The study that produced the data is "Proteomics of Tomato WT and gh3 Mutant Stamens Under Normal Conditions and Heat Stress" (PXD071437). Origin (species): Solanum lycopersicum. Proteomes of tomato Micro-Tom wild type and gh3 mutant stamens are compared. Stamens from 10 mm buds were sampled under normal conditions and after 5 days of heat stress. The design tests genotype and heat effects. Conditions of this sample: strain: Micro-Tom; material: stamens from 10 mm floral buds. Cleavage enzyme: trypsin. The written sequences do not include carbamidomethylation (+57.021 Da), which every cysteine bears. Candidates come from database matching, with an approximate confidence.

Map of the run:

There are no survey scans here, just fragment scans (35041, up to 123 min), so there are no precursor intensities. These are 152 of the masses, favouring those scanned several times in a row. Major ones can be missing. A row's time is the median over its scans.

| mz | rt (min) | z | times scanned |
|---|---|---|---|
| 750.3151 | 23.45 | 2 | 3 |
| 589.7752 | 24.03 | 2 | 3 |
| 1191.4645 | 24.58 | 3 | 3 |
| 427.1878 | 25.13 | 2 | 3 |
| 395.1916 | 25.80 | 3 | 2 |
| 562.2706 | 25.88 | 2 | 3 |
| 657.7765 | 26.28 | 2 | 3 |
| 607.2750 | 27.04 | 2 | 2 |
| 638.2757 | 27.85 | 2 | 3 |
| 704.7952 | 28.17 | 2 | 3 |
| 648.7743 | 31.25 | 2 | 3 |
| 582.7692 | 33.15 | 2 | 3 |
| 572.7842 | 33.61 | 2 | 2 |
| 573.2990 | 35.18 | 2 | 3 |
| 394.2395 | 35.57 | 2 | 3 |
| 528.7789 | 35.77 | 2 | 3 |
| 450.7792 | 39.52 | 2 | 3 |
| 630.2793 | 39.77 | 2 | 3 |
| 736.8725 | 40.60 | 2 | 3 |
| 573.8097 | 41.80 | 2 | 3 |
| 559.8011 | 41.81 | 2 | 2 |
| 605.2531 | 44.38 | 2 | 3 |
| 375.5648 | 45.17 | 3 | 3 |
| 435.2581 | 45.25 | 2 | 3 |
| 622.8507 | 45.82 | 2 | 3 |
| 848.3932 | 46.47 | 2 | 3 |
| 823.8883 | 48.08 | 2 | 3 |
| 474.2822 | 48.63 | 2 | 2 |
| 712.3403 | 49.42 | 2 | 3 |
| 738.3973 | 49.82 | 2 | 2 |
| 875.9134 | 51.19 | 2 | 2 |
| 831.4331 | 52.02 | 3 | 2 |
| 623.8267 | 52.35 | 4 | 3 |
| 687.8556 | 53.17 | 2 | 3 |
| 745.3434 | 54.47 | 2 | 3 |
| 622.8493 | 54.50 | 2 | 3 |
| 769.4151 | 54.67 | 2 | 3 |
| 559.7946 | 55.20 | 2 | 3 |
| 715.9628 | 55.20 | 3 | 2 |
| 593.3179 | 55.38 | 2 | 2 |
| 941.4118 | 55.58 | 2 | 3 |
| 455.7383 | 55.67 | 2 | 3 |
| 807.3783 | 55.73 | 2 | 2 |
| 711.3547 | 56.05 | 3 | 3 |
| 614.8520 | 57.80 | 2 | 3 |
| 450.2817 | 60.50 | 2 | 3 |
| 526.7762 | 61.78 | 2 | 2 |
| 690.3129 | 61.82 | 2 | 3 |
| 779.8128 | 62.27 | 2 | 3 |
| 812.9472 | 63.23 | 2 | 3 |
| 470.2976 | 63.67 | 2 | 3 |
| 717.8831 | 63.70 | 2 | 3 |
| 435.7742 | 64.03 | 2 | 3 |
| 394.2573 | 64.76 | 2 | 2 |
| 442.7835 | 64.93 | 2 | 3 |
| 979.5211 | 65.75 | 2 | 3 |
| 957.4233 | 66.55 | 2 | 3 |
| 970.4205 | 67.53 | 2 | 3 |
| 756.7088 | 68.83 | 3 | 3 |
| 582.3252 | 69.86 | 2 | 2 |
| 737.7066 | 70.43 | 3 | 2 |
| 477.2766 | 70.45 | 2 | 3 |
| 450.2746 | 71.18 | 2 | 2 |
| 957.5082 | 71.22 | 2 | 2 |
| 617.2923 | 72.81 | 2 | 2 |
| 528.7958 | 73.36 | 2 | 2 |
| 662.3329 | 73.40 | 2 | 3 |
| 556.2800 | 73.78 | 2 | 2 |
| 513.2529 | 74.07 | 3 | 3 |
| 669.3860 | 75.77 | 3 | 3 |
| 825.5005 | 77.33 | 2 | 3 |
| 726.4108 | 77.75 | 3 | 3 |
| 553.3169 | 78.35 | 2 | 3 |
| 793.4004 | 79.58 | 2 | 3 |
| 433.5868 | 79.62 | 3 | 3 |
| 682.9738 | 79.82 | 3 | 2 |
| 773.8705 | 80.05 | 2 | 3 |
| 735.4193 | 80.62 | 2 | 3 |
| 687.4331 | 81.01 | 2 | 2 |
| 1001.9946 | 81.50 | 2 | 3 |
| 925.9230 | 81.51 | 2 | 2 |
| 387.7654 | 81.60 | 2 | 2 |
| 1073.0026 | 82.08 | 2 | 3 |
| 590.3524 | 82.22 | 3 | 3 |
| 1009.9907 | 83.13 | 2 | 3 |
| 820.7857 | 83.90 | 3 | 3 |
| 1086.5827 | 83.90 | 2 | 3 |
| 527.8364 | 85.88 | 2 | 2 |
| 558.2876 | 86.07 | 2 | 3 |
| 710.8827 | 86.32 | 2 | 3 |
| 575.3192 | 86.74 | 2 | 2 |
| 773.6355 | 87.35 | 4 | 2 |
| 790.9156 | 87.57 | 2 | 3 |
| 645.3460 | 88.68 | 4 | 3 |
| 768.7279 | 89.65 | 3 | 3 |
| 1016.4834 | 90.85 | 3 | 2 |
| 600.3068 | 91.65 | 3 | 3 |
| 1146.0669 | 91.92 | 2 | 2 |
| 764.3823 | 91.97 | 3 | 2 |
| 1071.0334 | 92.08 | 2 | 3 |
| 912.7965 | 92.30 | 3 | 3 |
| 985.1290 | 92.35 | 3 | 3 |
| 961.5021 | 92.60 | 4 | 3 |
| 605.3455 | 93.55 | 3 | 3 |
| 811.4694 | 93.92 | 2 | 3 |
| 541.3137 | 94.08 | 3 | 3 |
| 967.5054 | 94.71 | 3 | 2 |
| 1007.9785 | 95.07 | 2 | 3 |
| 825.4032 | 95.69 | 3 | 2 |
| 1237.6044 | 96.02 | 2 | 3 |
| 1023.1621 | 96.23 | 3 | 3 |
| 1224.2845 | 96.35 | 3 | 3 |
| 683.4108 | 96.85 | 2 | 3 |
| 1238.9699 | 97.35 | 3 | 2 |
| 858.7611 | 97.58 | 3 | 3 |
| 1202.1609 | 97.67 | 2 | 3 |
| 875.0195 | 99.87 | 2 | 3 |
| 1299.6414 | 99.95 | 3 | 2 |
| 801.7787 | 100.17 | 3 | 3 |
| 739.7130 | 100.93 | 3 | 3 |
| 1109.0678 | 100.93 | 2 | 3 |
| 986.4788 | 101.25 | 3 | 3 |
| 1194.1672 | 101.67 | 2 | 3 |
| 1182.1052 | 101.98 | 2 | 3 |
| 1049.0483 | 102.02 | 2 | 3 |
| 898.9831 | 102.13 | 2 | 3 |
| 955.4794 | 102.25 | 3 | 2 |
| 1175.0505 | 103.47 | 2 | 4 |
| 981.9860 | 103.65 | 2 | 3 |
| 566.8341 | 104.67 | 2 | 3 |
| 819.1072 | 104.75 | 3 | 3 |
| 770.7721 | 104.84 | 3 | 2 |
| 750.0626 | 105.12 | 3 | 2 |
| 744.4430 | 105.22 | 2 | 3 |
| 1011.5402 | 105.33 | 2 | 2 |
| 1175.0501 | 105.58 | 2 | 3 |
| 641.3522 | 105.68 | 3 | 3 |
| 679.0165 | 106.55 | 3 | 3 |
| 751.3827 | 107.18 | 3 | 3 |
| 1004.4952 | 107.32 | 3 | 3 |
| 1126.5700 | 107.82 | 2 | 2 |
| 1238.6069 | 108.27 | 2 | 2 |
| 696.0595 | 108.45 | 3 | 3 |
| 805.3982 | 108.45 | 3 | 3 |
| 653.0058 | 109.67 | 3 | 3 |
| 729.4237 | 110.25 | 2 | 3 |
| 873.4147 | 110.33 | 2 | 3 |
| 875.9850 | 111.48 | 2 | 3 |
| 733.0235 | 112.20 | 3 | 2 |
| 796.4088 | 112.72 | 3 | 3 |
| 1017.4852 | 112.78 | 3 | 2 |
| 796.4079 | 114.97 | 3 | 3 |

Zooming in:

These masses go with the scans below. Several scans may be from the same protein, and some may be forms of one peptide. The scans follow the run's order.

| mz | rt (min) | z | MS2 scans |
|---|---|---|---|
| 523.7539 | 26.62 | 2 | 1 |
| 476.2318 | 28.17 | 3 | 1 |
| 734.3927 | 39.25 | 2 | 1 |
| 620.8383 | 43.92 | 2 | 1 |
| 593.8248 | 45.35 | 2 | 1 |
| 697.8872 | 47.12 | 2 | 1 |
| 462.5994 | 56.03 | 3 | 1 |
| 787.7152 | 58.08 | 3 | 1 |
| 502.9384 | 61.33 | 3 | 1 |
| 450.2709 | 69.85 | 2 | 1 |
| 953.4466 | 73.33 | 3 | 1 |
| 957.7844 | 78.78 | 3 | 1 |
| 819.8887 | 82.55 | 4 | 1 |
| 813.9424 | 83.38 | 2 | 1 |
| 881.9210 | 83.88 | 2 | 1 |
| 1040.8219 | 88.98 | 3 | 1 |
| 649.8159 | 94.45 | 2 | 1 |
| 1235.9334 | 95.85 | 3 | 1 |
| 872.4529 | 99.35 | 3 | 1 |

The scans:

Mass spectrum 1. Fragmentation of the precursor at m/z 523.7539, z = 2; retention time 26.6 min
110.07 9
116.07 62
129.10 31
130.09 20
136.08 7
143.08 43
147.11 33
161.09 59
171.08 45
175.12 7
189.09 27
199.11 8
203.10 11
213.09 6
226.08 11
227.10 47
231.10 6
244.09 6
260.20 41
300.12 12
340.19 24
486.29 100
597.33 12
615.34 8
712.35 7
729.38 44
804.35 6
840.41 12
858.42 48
Proposed peptide: STENEPEIK, 99%
Peaks accounted for:
m/z 147.11: y1
m/z 260.20: y2
m/z 486.29: y4
m/z 615.34: y5
m/z 729.38: y6
m/z 858.42: y7
m/z 189.09: b2
m/z 129.10: y1-H2O
m/z 130.09: y1-NH3
m/z 597.33: y5-H2O
m/z 712.35: y6-NH3
m/z 840.41: y7-H2O
m/z 171.08: b2-H2O
m/z 300.12: b3-H2O
m/z 161.09: a2
m/z 199.11: internal EP-CO
m/z 203.10: internal TE-CO
m/z 213.09: internal TE-H2O
m/z 226.08: internal EN-H2O
m/z 227.10: internal EP
m/z 231.10: internal TE
m/z 244.09: internal EN
m/z 340.19: internal PEI

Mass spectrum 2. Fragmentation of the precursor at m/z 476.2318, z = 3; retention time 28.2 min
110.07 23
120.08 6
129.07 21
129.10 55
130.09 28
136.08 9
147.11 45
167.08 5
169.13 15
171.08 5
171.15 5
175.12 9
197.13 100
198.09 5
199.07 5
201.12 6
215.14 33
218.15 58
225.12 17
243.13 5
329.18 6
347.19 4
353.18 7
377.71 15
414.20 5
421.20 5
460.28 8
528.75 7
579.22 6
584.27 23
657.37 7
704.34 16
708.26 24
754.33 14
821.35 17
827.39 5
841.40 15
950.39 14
Proposed peptide: EIQSQHDELEAK, 80%; else ELQSQHDELEAK, 20%
Fragments explained for the leading candidate:
m/z 147.11: y1
m/z 218.15: y2
m/z 347.19: y3
m/z 460.28: y4
m/z 704.34: y6
m/z 841.40: y7
m/z 421.20: y7 2+
m/z 528.75: y9 2+
m/z 243.13: b2
m/z 129.10: y1-H2O
m/z 130.09: y1-NH3
m/z 201.12: y2-NH3
m/z 329.18: y3-H2O
m/z 584.27: y10-NH3 2+
m/z 225.12: b2-H2O
m/z 353.18: b3-H2O
m/z 821.35: b7-NH3
m/z 950.39: b8-NH3
m/z 215.14: a2
m/z 110.07: immonium H

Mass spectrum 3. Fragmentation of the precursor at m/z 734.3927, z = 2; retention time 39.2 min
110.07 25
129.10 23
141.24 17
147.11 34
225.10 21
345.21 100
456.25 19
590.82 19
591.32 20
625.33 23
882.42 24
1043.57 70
Proposed peptide: VTSHSLQELQPTK, 99%
Peaks accounted for:
m/z 147.11: y1
m/z 345.21: y3
m/z 1043.57: y9
m/z 590.82: y10 2+
m/z 625.33: b6
m/z 882.42: b8
m/z 129.10: y1-H2O
m/z 456.25: y4-NH3
m/z 225.10: internal SH
m/z 110.07: immonium H
m/z 591.32: y10 2+ isotope

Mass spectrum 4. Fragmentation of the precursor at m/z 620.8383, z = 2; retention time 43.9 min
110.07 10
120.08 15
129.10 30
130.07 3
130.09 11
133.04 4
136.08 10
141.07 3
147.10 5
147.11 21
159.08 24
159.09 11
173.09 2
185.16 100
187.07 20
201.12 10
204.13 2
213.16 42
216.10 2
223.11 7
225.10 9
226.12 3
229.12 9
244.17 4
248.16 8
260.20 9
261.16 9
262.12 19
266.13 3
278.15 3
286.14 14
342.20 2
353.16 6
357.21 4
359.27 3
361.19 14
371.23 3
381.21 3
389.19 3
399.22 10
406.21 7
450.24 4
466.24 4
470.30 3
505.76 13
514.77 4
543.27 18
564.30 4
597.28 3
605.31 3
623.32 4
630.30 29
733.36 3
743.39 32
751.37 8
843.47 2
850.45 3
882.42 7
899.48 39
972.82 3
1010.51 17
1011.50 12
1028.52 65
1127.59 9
Proposed peptide: IVEGVLSHQMK, 99%
Peaks accounted for:
m/z 147.11: y1
m/z 278.15: y2
m/z 406.21: y3
m/z 543.27: y4
m/z 630.30: y5
m/z 743.39: y6
m/z 899.48: y8
m/z 450.24: y8 2+
m/z 1028.52: y9
m/z 514.77: y9 2+
m/z 1127.59: y10
m/z 564.30: y10 2+
m/z 213.16: b2
m/z 342.20: b3
m/z 399.22: b4
m/z 129.10: y1-H2O
m/z 130.09: y1-NH3
m/z 389.19: y3-NH3
m/z 1010.51: y9-H2O
m/z 1011.50: y9-NH3
m/z 505.76: y9-H2O 2+
m/z 381.21: b4-H2O
m/z 185.16: a2
m/z 371.23: a4
m/z 159.08: internal EG-CO
m/z 187.07: internal EG
m/z 201.12: internal LS
m/z 225.10: internal SH
m/z 229.12: internal VE
m/z 266.13: internal HQ
m/z 286.14: internal VEG
m/z 353.16: internal SHQ
m/z 357.21: internal GVLS
m/z 466.24: internal LSHQ
m/z 110.07: immonium H

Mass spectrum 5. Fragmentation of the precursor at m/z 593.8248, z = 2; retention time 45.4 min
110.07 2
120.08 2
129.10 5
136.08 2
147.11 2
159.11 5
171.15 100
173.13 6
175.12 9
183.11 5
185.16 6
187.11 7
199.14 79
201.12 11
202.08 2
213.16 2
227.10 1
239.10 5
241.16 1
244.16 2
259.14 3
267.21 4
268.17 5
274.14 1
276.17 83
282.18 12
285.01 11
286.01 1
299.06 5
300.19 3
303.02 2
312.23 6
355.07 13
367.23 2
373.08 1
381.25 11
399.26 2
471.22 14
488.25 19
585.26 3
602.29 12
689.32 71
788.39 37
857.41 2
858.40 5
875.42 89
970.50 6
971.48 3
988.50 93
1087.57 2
Proposed peptide: VVLSVSNPDTR, 99%
Peaks accounted for:
m/z 175.12: y1
m/z 276.17: y2
m/z 488.25: y4
m/z 602.29: y5
m/z 689.32: y6
m/z 788.39: y7
m/z 875.42: y8
m/z 988.50: y9
m/z 1087.57: y10
m/z 199.14: b2
m/z 312.23: b3
m/z 399.26: b4
m/z 259.14: y2-NH3
m/z 471.22: y4-NH3
m/z 585.26: y5-NH3
m/z 857.41: y8-H2O
m/z 858.40: y8-NH3
m/z 970.50: y9-H2O
m/z 971.48: y9-NH3
m/z 381.25: b4-H2O
m/z 171.15: a2
m/z 159.11: internal SV-CO
m/z 173.13: internal LS-CO
m/z 183.11: internal LS-H2O
m/z 185.16: internal VL-CO
m/z 187.11: internal SV
m/z 201.12: internal LS
m/z 202.08: internal SN
m/z 213.16: internal VL
m/z 274.14: internal SVS
m/z 282.18: internal VLS-H2O
m/z 300.19: internal VLS

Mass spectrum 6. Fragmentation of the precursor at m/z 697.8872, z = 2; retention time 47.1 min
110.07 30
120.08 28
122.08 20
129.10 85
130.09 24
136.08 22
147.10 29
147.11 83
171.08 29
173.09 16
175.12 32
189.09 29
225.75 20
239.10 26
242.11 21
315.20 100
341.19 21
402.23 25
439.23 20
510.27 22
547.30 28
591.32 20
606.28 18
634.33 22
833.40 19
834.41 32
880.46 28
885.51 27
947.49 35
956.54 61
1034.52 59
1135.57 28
Proposed peptide: ITSHALQELSPAK, 99%
Peaks accounted for:
m/z 147.11: y1
m/z 315.20: y3
m/z 402.23: y4
m/z 885.51: y8
m/z 956.54: y9
m/z 547.30: y10 2+
m/z 439.23: b4
m/z 510.27: b5
m/z 880.46: b8
m/z 129.10: y1-H2O
m/z 130.09: y1-NH3
m/z 171.08: internal TS-H2O
m/z 189.09: internal TS
m/z 110.07: immonium H

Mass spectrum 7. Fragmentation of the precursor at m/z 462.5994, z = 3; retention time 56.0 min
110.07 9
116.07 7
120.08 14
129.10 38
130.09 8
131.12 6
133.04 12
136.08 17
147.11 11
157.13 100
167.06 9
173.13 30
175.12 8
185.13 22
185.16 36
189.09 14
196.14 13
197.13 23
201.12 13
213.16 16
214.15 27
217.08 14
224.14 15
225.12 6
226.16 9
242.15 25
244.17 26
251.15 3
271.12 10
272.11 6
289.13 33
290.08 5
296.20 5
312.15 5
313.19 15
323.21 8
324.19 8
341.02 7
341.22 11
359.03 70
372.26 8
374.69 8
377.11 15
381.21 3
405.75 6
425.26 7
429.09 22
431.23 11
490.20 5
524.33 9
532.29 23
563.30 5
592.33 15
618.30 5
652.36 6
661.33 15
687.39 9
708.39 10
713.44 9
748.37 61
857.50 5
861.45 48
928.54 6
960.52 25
Proposed peptide: ALQLVLSECKPK, 99%
Peaks accounted for:
m/z 147.11: y1
m/z 244.17: y2
m/z 372.26: y3
m/z 532.29: y4
m/z 661.33: y5
m/z 748.37: y6
m/z 374.69: y6 2+
m/z 861.45: y7
m/z 431.23: y7 2+
m/z 960.52: y8
m/z 185.13: b2
m/z 313.19: b3
m/z 129.10: y1-H2O
m/z 130.09: y1-NH3
m/z 226.16: y2-H2O
m/z 592.33: y10-H2O 2+
m/z 563.30: b10-NH3 2+
m/z 157.13: a2
m/z 341.22: internal QLV
m/z 377.11: internal SEC
m/z 490.20: internal LSEC
m/z 133.04: immonium C(cam)

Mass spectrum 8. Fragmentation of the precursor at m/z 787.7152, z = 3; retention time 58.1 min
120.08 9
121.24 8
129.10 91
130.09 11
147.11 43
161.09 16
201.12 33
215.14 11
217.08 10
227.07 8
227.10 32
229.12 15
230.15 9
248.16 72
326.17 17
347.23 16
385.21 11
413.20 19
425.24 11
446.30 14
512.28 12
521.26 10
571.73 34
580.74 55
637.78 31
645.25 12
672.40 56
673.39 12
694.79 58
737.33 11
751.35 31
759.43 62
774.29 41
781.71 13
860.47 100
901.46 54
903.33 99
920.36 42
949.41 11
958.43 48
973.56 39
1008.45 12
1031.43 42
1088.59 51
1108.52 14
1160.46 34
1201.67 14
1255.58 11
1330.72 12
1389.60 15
Proposed peptide: [Acetyl]-SDDEREEKELDLTSPEVVTK, 99%
Peaks accounted for:
m/z 147.11: y1
m/z 248.16: y2
m/z 347.23: y3
m/z 446.30: y4
m/z 672.40: y6
m/z 759.43: y7
m/z 860.47: y8
m/z 973.56: y9
m/z 1088.59: y10
m/z 1201.67: y11
m/z 1330.72: y12
m/z 645.25: b5
m/z 774.29: b6
m/z 903.33: b7
m/z 1031.43: b8
m/z 1160.46: b9
m/z 580.74: b9 2+
m/z 694.79: b11 2+
m/z 751.35: b12 2+
m/z 958.43: b16 2+
m/z 129.10: y1-H2O
m/z 130.09: y1-NH3
m/z 230.15: y2-H2O
m/z 215.14: y4-NH3 2+
m/z 227.07: b2-H2O
m/z 571.73: b9-H2O 2+
m/z 949.41: b16-H2O 2+
m/z 217.08: a2
m/z 781.71: precursor-H2O 3+
m/z 201.12: internal VT
m/z 227.10: internal PE
m/z 229.12: internal LD
m/z 326.17: internal PEV
m/z 413.20: internal SPEV
m/z 425.24: internal PEVV

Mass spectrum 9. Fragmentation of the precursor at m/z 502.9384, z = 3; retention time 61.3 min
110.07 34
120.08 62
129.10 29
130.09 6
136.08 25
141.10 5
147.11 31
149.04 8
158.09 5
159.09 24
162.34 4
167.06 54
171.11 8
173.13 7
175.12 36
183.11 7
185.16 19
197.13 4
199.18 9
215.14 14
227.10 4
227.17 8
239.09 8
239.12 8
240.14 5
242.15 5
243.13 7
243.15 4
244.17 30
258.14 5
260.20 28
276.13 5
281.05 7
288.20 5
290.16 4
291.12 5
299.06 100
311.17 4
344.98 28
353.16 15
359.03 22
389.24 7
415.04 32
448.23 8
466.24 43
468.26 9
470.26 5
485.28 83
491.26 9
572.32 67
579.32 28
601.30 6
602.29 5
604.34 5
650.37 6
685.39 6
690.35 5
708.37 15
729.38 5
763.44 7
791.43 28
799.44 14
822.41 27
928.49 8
Proposed peptide: HTNLLENLSPNVR, 99%
Peaks accounted for:
m/z 175.12: y1
m/z 485.28: y4
m/z 243.15: y4 2+
m/z 572.32: y5
m/z 685.39: y6
m/z 799.44: y7
m/z 928.49: y8
m/z 239.12: b2
m/z 353.16: b3
m/z 466.24: b4
m/z 579.32: b5
m/z 290.16: b5 2+
m/z 708.37: b6
m/z 822.41: b7
m/z 468.26: b8 2+
m/z 158.09: y1-NH3
m/z 448.23: b4-H2O
m/z 690.35: b6-H2O
m/z 311.17: internal PNV
m/z 470.26: internal NLLE
m/z 110.07: immonium H

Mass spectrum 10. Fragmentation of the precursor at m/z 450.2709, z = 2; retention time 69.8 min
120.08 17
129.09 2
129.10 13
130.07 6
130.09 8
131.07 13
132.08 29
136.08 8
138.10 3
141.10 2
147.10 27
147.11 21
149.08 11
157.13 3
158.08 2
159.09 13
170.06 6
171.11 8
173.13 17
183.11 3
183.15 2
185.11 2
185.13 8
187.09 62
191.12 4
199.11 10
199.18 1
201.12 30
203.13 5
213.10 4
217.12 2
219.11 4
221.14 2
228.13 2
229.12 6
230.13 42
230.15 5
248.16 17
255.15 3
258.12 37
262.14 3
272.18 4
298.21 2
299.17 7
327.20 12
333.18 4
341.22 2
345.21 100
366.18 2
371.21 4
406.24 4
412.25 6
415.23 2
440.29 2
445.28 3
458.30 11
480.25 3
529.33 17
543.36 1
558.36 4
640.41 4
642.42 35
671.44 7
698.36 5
Proposed peptide: AWLALPTK, 99%
Peaks accounted for:
m/z 147.11: y1
m/z 248.16: y2
m/z 345.21: y3
m/z 458.30: y4
m/z 529.33: y5
m/z 642.42: y6
m/z 258.12: b2
m/z 371.21: b3
m/z 129.10: y1-H2O
m/z 130.09: y1-NH3
m/z 230.15: y2-H2O
m/z 327.20: y3-H2O
m/z 440.29: y4-H2O
m/z 221.14: y4-NH3 2+
m/z 406.24: y7-NH3 2+
m/z 230.13: a2
m/z 157.13: internal LA-CO
m/z 171.11: internal PT-CO
m/z 185.13: internal LA
m/z 199.11: internal PT
m/z 298.21: internal LAL
m/z 159.09: immonium W

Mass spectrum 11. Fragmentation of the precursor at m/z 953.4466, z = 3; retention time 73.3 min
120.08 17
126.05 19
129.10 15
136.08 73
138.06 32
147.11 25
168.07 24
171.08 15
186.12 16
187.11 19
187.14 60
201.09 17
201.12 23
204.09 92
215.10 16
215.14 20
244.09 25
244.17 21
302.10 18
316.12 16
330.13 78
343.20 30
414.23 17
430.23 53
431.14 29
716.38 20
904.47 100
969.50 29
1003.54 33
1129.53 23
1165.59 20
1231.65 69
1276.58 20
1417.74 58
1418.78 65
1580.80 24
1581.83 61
Proposed peptide: VDDAEFEENEVYSVDIVTSTGEGKPK with an M+1 precursor, 85%
Peaks accounted for:
m/z 147.11: y1
m/z 244.17: y2
m/z 904.47: y9
m/z 1003.54: y10
m/z 1231.65: y12
m/z 1417.74: y14
m/z 1580.80: y15
m/z 215.10: b2
m/z 330.13: b3
m/z 129.10: y1-H2O
m/z 187.11: a2
m/z 186.12: internal GK
m/z 201.09: internal AE
m/z 201.12: internal VT
m/z 244.09: internal EN
m/z 316.12: internal DAE
m/z 431.14: internal DDAE
m/z 120.08: immonium F
m/z 136.08: immonium Y

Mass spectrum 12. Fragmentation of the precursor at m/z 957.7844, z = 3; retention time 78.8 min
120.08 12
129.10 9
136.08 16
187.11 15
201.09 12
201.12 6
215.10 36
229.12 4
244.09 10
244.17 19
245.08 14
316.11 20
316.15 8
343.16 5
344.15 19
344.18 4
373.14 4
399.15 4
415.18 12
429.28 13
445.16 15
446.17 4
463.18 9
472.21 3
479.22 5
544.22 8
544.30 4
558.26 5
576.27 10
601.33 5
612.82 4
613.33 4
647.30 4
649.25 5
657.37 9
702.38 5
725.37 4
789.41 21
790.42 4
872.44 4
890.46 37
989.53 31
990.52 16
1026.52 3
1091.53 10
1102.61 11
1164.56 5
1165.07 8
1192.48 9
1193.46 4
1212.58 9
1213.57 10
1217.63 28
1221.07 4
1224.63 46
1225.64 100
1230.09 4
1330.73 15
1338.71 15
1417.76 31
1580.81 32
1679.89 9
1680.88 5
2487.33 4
Proposed peptide: VDEAEFEENEVYSIDIVTSTGDGKPK, 99%
Peaks accounted for:
m/z 244.17: y2
m/z 429.28: y4
m/z 601.33: y6
m/z 702.38: y7
m/z 789.41: y8
m/z 890.46: y9
m/z 989.53: y10
m/z 1102.61: y11
m/z 1217.63: y12
m/z 1330.73: y13
m/z 1417.76: y14
m/z 1580.81: y15
m/z 1679.89: y16
m/z 1026.52: y19 2+
m/z 1164.56: y21 2+
m/z 215.10: b2
m/z 344.15: b3
m/z 415.18: b4
m/z 544.22: b5
m/z 1192.48: b10
m/z 129.10: y1-H2O
m/z 872.44: y9-H2O
m/z 187.11: a2
m/z 316.15: a3
m/z 201.09: internal EA
m/z 201.12: internal SI
m/z 229.12: internal EV
m/z 244.09: internal EN
m/z 245.08: internal DE
m/z 316.11: internal DEA
m/z 343.16: internal NEV
m/z 373.14: internal EEN
m/z 472.21: internal ENEV
m/z 479.22: internal EVYS
m/z 120.08: immonium F
m/z 136.08: immonium Y
m/z 1165.07: y21 2+ isotope

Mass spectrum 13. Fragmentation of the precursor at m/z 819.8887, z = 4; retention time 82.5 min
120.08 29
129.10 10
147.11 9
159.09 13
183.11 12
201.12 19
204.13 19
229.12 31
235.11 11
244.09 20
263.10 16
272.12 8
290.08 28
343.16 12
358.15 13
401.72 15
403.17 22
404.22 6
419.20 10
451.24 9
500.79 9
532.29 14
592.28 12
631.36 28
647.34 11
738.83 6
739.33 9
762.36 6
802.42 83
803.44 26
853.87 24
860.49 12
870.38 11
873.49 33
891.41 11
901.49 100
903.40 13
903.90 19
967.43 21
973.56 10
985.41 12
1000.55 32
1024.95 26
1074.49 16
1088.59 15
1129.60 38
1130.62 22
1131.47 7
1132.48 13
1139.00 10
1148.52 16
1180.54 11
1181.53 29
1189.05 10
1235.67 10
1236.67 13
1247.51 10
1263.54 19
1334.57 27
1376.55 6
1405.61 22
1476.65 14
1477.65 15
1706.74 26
Proposed peptide: RFDIVNGVVEVDGAVTEAAADQEEDKDAEGK, 90%
Peaks accounted for:
m/z 147.11: y1
m/z 204.13: y2
m/z 404.22: y4
m/z 647.34: y6
m/z 762.36: y7
m/z 891.41: y8
m/z 1148.52: y10
m/z 1263.54: y11
m/z 1334.57: y12
m/z 1405.61: y13
m/z 1476.65: y14
m/z 738.83: y14 2+
m/z 1706.74: y16
m/z 853.87: y16 2+
m/z 903.40: y17 2+
m/z 967.43: y19 2+
m/z 1024.95: y20 2+
m/z 1074.49: y21 2+
m/z 1139.00: y22 2+
m/z 419.20: b3
m/z 532.29: b4
m/z 631.36: b5
m/z 802.42: b7
m/z 401.72: b7 2+
m/z 901.49: b8
m/z 451.24: b8 2+
m/z 1000.55: b9
m/z 500.79: b9 2+
m/z 1129.60: b10
m/z 129.10: y1-H2O
m/z 1131.47: y10-NH3
m/z 873.49: a8
m/z 183.11: internal VT-H2O
m/z 201.12: internal VT
m/z 229.12: internal DI
m/z 235.11: internal FD-CO
m/z 244.09: internal DQ
m/z 263.10: internal FD
m/z 272.12: internal VDG
m/z 343.16: internal VDGA
m/z 120.08: immonium F
m/z 739.33: y14 2+ isotope
m/z 903.90: y17 2+ isotope
m/z 1477.65: y14 isotope

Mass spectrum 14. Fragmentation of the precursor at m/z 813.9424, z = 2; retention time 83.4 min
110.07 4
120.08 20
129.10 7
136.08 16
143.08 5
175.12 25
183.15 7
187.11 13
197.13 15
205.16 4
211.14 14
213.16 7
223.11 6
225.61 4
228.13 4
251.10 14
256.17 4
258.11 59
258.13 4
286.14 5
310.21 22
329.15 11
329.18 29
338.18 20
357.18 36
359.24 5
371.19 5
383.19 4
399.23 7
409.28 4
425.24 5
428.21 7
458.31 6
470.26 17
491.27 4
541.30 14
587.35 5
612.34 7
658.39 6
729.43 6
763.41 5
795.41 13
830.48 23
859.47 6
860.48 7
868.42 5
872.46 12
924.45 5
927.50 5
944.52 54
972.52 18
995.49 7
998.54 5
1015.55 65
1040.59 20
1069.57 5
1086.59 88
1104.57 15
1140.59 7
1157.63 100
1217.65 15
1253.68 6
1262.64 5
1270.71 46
Proposed peptide: AADVIAAANTAAEVALR, 65%; else AADVLAAANTAAEVALR, 35%
Fragments explained for the leading candidate:
m/z 175.12: y1
m/z 359.24: y3
m/z 458.31: y4
m/z 587.35: y5
m/z 658.39: y6
m/z 729.43: y7
m/z 830.48: y8
m/z 944.52: y9
m/z 1015.55: y10
m/z 1086.59: y11
m/z 1157.63: y12
m/z 1270.71: y13
m/z 143.08: b2
m/z 258.11: b3
m/z 357.18: b4
m/z 470.26: b5
m/z 541.30: b6
m/z 612.34: b7
m/z 927.50: y9-NH3
m/z 1069.57: y11-NH3
m/z 1140.59: y12-NH3
m/z 1253.68: y13-NH3
m/z 329.18: a4
m/z 213.16: internal VI
m/z 256.17: internal IAA
m/z 286.14: internal ADV
m/z 371.19: internal AAEV
m/z 399.23: internal ADVI

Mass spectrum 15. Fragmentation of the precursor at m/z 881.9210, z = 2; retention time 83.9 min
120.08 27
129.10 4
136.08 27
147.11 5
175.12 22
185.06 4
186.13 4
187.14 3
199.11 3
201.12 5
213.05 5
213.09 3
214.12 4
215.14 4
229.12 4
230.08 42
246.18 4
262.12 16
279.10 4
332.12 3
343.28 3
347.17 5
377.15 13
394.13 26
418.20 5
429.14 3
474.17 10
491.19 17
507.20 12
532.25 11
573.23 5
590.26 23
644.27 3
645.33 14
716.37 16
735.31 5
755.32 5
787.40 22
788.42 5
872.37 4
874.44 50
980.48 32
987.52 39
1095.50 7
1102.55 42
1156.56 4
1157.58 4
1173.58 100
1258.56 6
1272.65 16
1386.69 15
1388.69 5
Proposed peptide: DNFNVADLSAALNAGDR, 99%
Peaks accounted for:
m/z 175.12: y1
m/z 347.17: y3
m/z 418.20: y4
m/z 532.25: y5
m/z 645.33: y6
m/z 716.37: y7
m/z 787.40: y8
m/z 874.44: y9
m/z 987.52: y10
m/z 1102.55: y11
m/z 1173.58: y12
m/z 1272.65: y13
m/z 1386.69: y14
m/z 230.08: b2
m/z 377.15: b3
m/z 491.19: b4
m/z 590.26: b5
m/z 1156.56: y12-NH3
m/z 213.05: b2-NH3
m/z 474.17: b4-NH3
m/z 573.23: b5-NH3
m/z 644.27: b6-NH3
m/z 872.37: b8-NH3
m/z 186.13: internal NV-CO
m/z 201.12: internal LS
m/z 214.12: internal NV
m/z 229.12: internal DL
m/z 262.12: internal NF
m/z 120.08: immonium F
Likely also present: YDDLYDPMYDLDVK, 2+, precursor 882.89. Ions: y1 147.11, y2 246.18, b2 279.10, b3 394.13, y8 980.48, y9 1095.50, y10 1258.56

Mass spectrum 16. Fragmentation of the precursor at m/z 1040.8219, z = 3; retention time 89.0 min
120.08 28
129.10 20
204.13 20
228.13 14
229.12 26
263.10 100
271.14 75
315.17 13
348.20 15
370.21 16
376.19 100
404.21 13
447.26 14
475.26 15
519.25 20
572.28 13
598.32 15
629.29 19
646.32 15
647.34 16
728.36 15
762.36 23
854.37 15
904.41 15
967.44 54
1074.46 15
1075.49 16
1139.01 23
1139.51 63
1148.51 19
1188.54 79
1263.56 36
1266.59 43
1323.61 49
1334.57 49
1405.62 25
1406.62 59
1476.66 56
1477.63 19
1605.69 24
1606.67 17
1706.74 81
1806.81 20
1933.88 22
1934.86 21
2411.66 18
Against scan 13, this peptide measures about 156.08 Da lighter. Recurring here: that scan's y7, y10, y12, y13, y14, y16, y19 2+ and y22 2+. Shifted by that mass: scan 13's b7 to 646.32 (b6 here).
Proposed peptide: FDIVNGVVEVDGAVTEAAADQEEDKDAEGK, 99%
Peaks accounted for:
m/z 204.13: y2
m/z 404.21: y4
m/z 519.25: y5
m/z 647.34: y6
m/z 762.36: y7
m/z 1148.51: y10
m/z 1334.57: y12
m/z 1405.62: y13
m/z 1476.66: y14
m/z 1605.69: y15
m/z 1706.74: y16
m/z 1933.88: y19
m/z 967.44: y19 2+
m/z 1074.46: y21 2+
m/z 1139.01: y22 2+
m/z 1188.54: y23 2+
m/z 1266.59: y25 2+
m/z 1323.61: y26 2+
m/z 263.10: b2
m/z 376.19: b3
m/z 475.26: b4
m/z 646.32: b6
m/z 129.10: y1-H2O
m/z 315.17: y3-H2O
m/z 572.28: b5-NH3
m/z 629.29: b6-NH3
m/z 728.36: b7-NH3
m/z 348.20: a3
m/z 228.13: internal GAV
m/z 229.12: internal DI
m/z 271.14: internal VNG
m/z 370.21: internal VNGV
m/z 120.08: immonium F

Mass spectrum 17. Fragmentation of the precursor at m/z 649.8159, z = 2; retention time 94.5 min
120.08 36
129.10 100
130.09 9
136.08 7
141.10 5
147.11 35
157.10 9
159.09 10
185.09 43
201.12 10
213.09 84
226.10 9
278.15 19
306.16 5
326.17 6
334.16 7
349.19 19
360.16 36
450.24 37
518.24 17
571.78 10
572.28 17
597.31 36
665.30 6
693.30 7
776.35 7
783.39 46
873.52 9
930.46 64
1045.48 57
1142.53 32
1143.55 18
Proposed peptide: GVPDFWFTAMK, 99%
Peaks accounted for:
m/z 147.11: y1
m/z 278.15: y2
m/z 349.19: y3
m/z 450.24: y4
m/z 597.31: y5
m/z 783.39: y6
m/z 930.46: y7
m/z 1045.48: y8
m/z 571.78: y9 2+
m/z 157.10: b2
m/z 130.09: y1-NH3
m/z 129.10: a2
m/z 185.09: internal PD-CO
m/z 213.09: internal PD
m/z 306.16: internal FW-CO
m/z 334.16: internal FW
m/z 360.16: internal PDF
m/z 120.08: immonium F
m/z 159.09: immonium W

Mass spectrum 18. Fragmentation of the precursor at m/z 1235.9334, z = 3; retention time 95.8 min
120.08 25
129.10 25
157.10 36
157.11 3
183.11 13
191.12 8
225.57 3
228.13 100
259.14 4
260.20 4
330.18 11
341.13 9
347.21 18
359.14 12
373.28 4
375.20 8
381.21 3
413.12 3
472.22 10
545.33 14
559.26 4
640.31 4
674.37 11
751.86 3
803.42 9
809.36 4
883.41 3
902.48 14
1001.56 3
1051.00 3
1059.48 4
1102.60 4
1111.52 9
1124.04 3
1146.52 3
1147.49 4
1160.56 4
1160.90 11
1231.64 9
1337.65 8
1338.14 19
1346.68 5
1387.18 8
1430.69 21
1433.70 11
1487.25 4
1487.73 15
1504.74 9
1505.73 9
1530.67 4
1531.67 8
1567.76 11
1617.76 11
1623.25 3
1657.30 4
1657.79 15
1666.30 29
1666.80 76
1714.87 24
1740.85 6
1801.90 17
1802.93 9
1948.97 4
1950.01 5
Proposed peptide: GVAFPTCISVNNTVCHFSPLASDETVVEEGDILK, 99%
Peaks accounted for:
m/z 260.20: y2
m/z 373.28: y3
m/z 545.33: y5
m/z 674.37: y6
m/z 803.42: y7
m/z 902.48: y8
m/z 1001.56: y9
m/z 1102.60: y10
m/z 1231.64: y11
m/z 1346.68: y12
m/z 1433.70: y13
m/z 1504.74: y14
m/z 1714.87: y16
m/z 1801.90: y17
m/z 1948.97: y18
m/z 1337.65: y24 2+
m/z 1387.18: y25 2+
m/z 1430.69: y26 2+
m/z 1617.76: y29 2+
m/z 1666.30: y30 2+
m/z 157.10: b2
m/z 228.13: b3
m/z 375.20: b4
m/z 1487.73: y14-NH3
m/z 1657.30: y30-H2O 2+
m/z 1657.79: y30-NH3 2+
m/z 129.10: a2
m/z 347.21: a4
m/z 341.13: internal PTC-H2O
m/z 359.14: internal PTC
m/z 472.22: internal PTCI
m/z 559.26: internal PTCIS
m/z 120.08: immonium F
m/z 1666.80: y30 2+ isotope

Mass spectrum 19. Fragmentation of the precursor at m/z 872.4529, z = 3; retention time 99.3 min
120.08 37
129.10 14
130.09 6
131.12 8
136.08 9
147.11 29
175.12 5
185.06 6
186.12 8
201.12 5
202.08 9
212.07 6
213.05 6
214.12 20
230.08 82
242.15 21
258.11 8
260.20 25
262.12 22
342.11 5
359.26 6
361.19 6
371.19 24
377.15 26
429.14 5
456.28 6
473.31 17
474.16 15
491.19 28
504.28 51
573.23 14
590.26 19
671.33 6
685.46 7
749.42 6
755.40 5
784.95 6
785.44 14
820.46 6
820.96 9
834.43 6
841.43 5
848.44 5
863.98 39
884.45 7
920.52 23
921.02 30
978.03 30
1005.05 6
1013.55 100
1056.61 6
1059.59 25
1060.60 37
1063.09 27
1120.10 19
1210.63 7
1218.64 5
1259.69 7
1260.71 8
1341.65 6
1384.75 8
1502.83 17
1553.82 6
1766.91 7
Compared with scan 15, this peptide measures about 852.51 Da heavier. The peaks in common include that scan's b2, b3, b4 and b5. Shifted by that mass: that scan's y5 to 1384.75 (y13 here).
Proposed peptide: DNFNVADLSAALNAGDRADLVNVLK, 99%
Peaks accounted for:
m/z 147.11: y1
m/z 260.20: y2
m/z 359.26: y3
m/z 473.31: y4
m/z 685.46: y6
m/z 1384.75: y13
m/z 749.42: y14 2+
m/z 784.95: y15 2+
m/z 820.46: y16 2+
m/z 863.98: y17 2+
m/z 920.52: y18 2+
m/z 978.03: y19 2+
m/z 1013.55: y20 2+
m/z 1063.09: y21 2+
m/z 1120.10: y22 2+
m/z 230.08: b2
m/z 377.15: b3
m/z 491.19: b4
m/z 590.26: b5
m/z 129.10: y1-H2O
m/z 130.09: y1-NH3
m/z 456.28: y4-NH3
m/z 1005.05: y20-NH3 2+
m/z 212.07: b2-H2O
m/z 213.05: b2-NH3
m/z 474.16: b4-NH3
m/z 573.23: b5-NH3
m/z 202.08: a2
m/z 186.12: internal NV-CO
m/z 201.12: internal LS
m/z 214.12: internal NV
m/z 262.12: internal NF
m/z 361.19: internal FNV
m/z 120.08: immonium F
m/z 820.96: y16 2+ isotope
m/z 921.02: y18 2+ isotope

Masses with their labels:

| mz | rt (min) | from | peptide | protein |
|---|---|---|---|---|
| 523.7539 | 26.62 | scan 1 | STENEPEIK | ERBB-3 BINDING PROTEIN 1 (A0A3Q7H112) |
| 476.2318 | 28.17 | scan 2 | EIQSQHDELEAK (I or L uncertain) | Uncharacterized protein (A0A3Q7J2T2) |
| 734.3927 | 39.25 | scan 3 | VTSHSLQELQPTK | ERBB-3 BINDING PROTEIN 1 (A0A3Q7H112) |
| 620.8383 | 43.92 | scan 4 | IVEGVLSHQMK | ERBB-3 BINDING PROTEIN 1 (A0A3Q7H112) |
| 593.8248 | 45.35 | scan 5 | VVLSVSNPDTR | ERBB-3 BINDING PROTEIN 1 (A0A3Q7H112) |
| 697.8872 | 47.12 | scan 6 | ITSHALQELSPAK | a variant or close relative of ERBB-3 BINDING PROTEIN 1 (A0A3Q7H112) |
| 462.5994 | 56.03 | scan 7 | ALQLVLSECKPK | ERBB-3 BINDING PROTEIN 1 (A0A3Q7H112) |
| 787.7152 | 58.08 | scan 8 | [Acetyl]-SDDEREEKELDLTSPEVVTK | ERBB-3 BINDING PROTEIN 1 (A0A3Q7H112) |
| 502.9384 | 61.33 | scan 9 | HTNLLENLSPNVR | Uncharacterized protein (A0A3Q7J2T2) |
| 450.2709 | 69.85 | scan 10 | AWLALPTK | ERBB-3 BINDING PROTEIN 1 (A0A3Q7H112) |
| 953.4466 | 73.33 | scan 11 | VDDAEFEENEVYSVDIVTSTGEGKPK with an M+1 precursor | a variant or close relative of ERBB-3 BINDING PROTEIN 1 (A0A3Q7H112) |
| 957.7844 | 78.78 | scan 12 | VDEAEFEENEVYSIDIVTSTGDGKPK | ERBB-3 BINDING PROTEIN 1 (A0A3Q7H112) |
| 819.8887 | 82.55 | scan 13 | RFDIVNGVVEVDGAVTEAAADQEEDKDAEGK | Uncharacterized protein (A0A3Q7J2T2) |
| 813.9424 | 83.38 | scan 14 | AADVIAAANTAAEVALR (I or L uncertain) | ERBB-3 BINDING PROTEIN 1 (A0A3Q7H112) |
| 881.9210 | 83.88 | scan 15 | DNFNVADLSAALNAGDR | Uncharacterized protein (A0A3Q7J2T2) |
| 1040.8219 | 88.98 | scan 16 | FDIVNGVVEVDGAVTEAAADQEEDKDAEGK | Uncharacterized protein (A0A3Q7J2T2) |
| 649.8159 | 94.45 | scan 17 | GVPDFWFTAMK | Uncharacterized protein (A0A3Q7J2T2) |
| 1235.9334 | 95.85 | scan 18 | GVAFPTCISVNNTVCHFSPLASDETVVEEGDILK | ERBB-3 BINDING PROTEIN 1 (A0A3Q7H112) |
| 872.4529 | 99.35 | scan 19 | DNFNVADLSAALNAGDRADLVNVLK | Uncharacterized protein (A0A3Q7J2T2) |

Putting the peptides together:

- Scans 1, 3, 4, 5, 6, 7, 8, 10, 11, 12, 14 and 18: 12 peptides of ERBB-3 BINDING PROTEIN 1 (A0A3Q7H112) or of its close relatives.
- Scans 2, 9, 13, 15, 16, 17 and 19: 7 peptides of Uncharacterized protein (LOC101245031, A0A3Q7J2T2). These scans cover residues 6-30, 40-52, 60-71 and 94-135 of its 374 residues.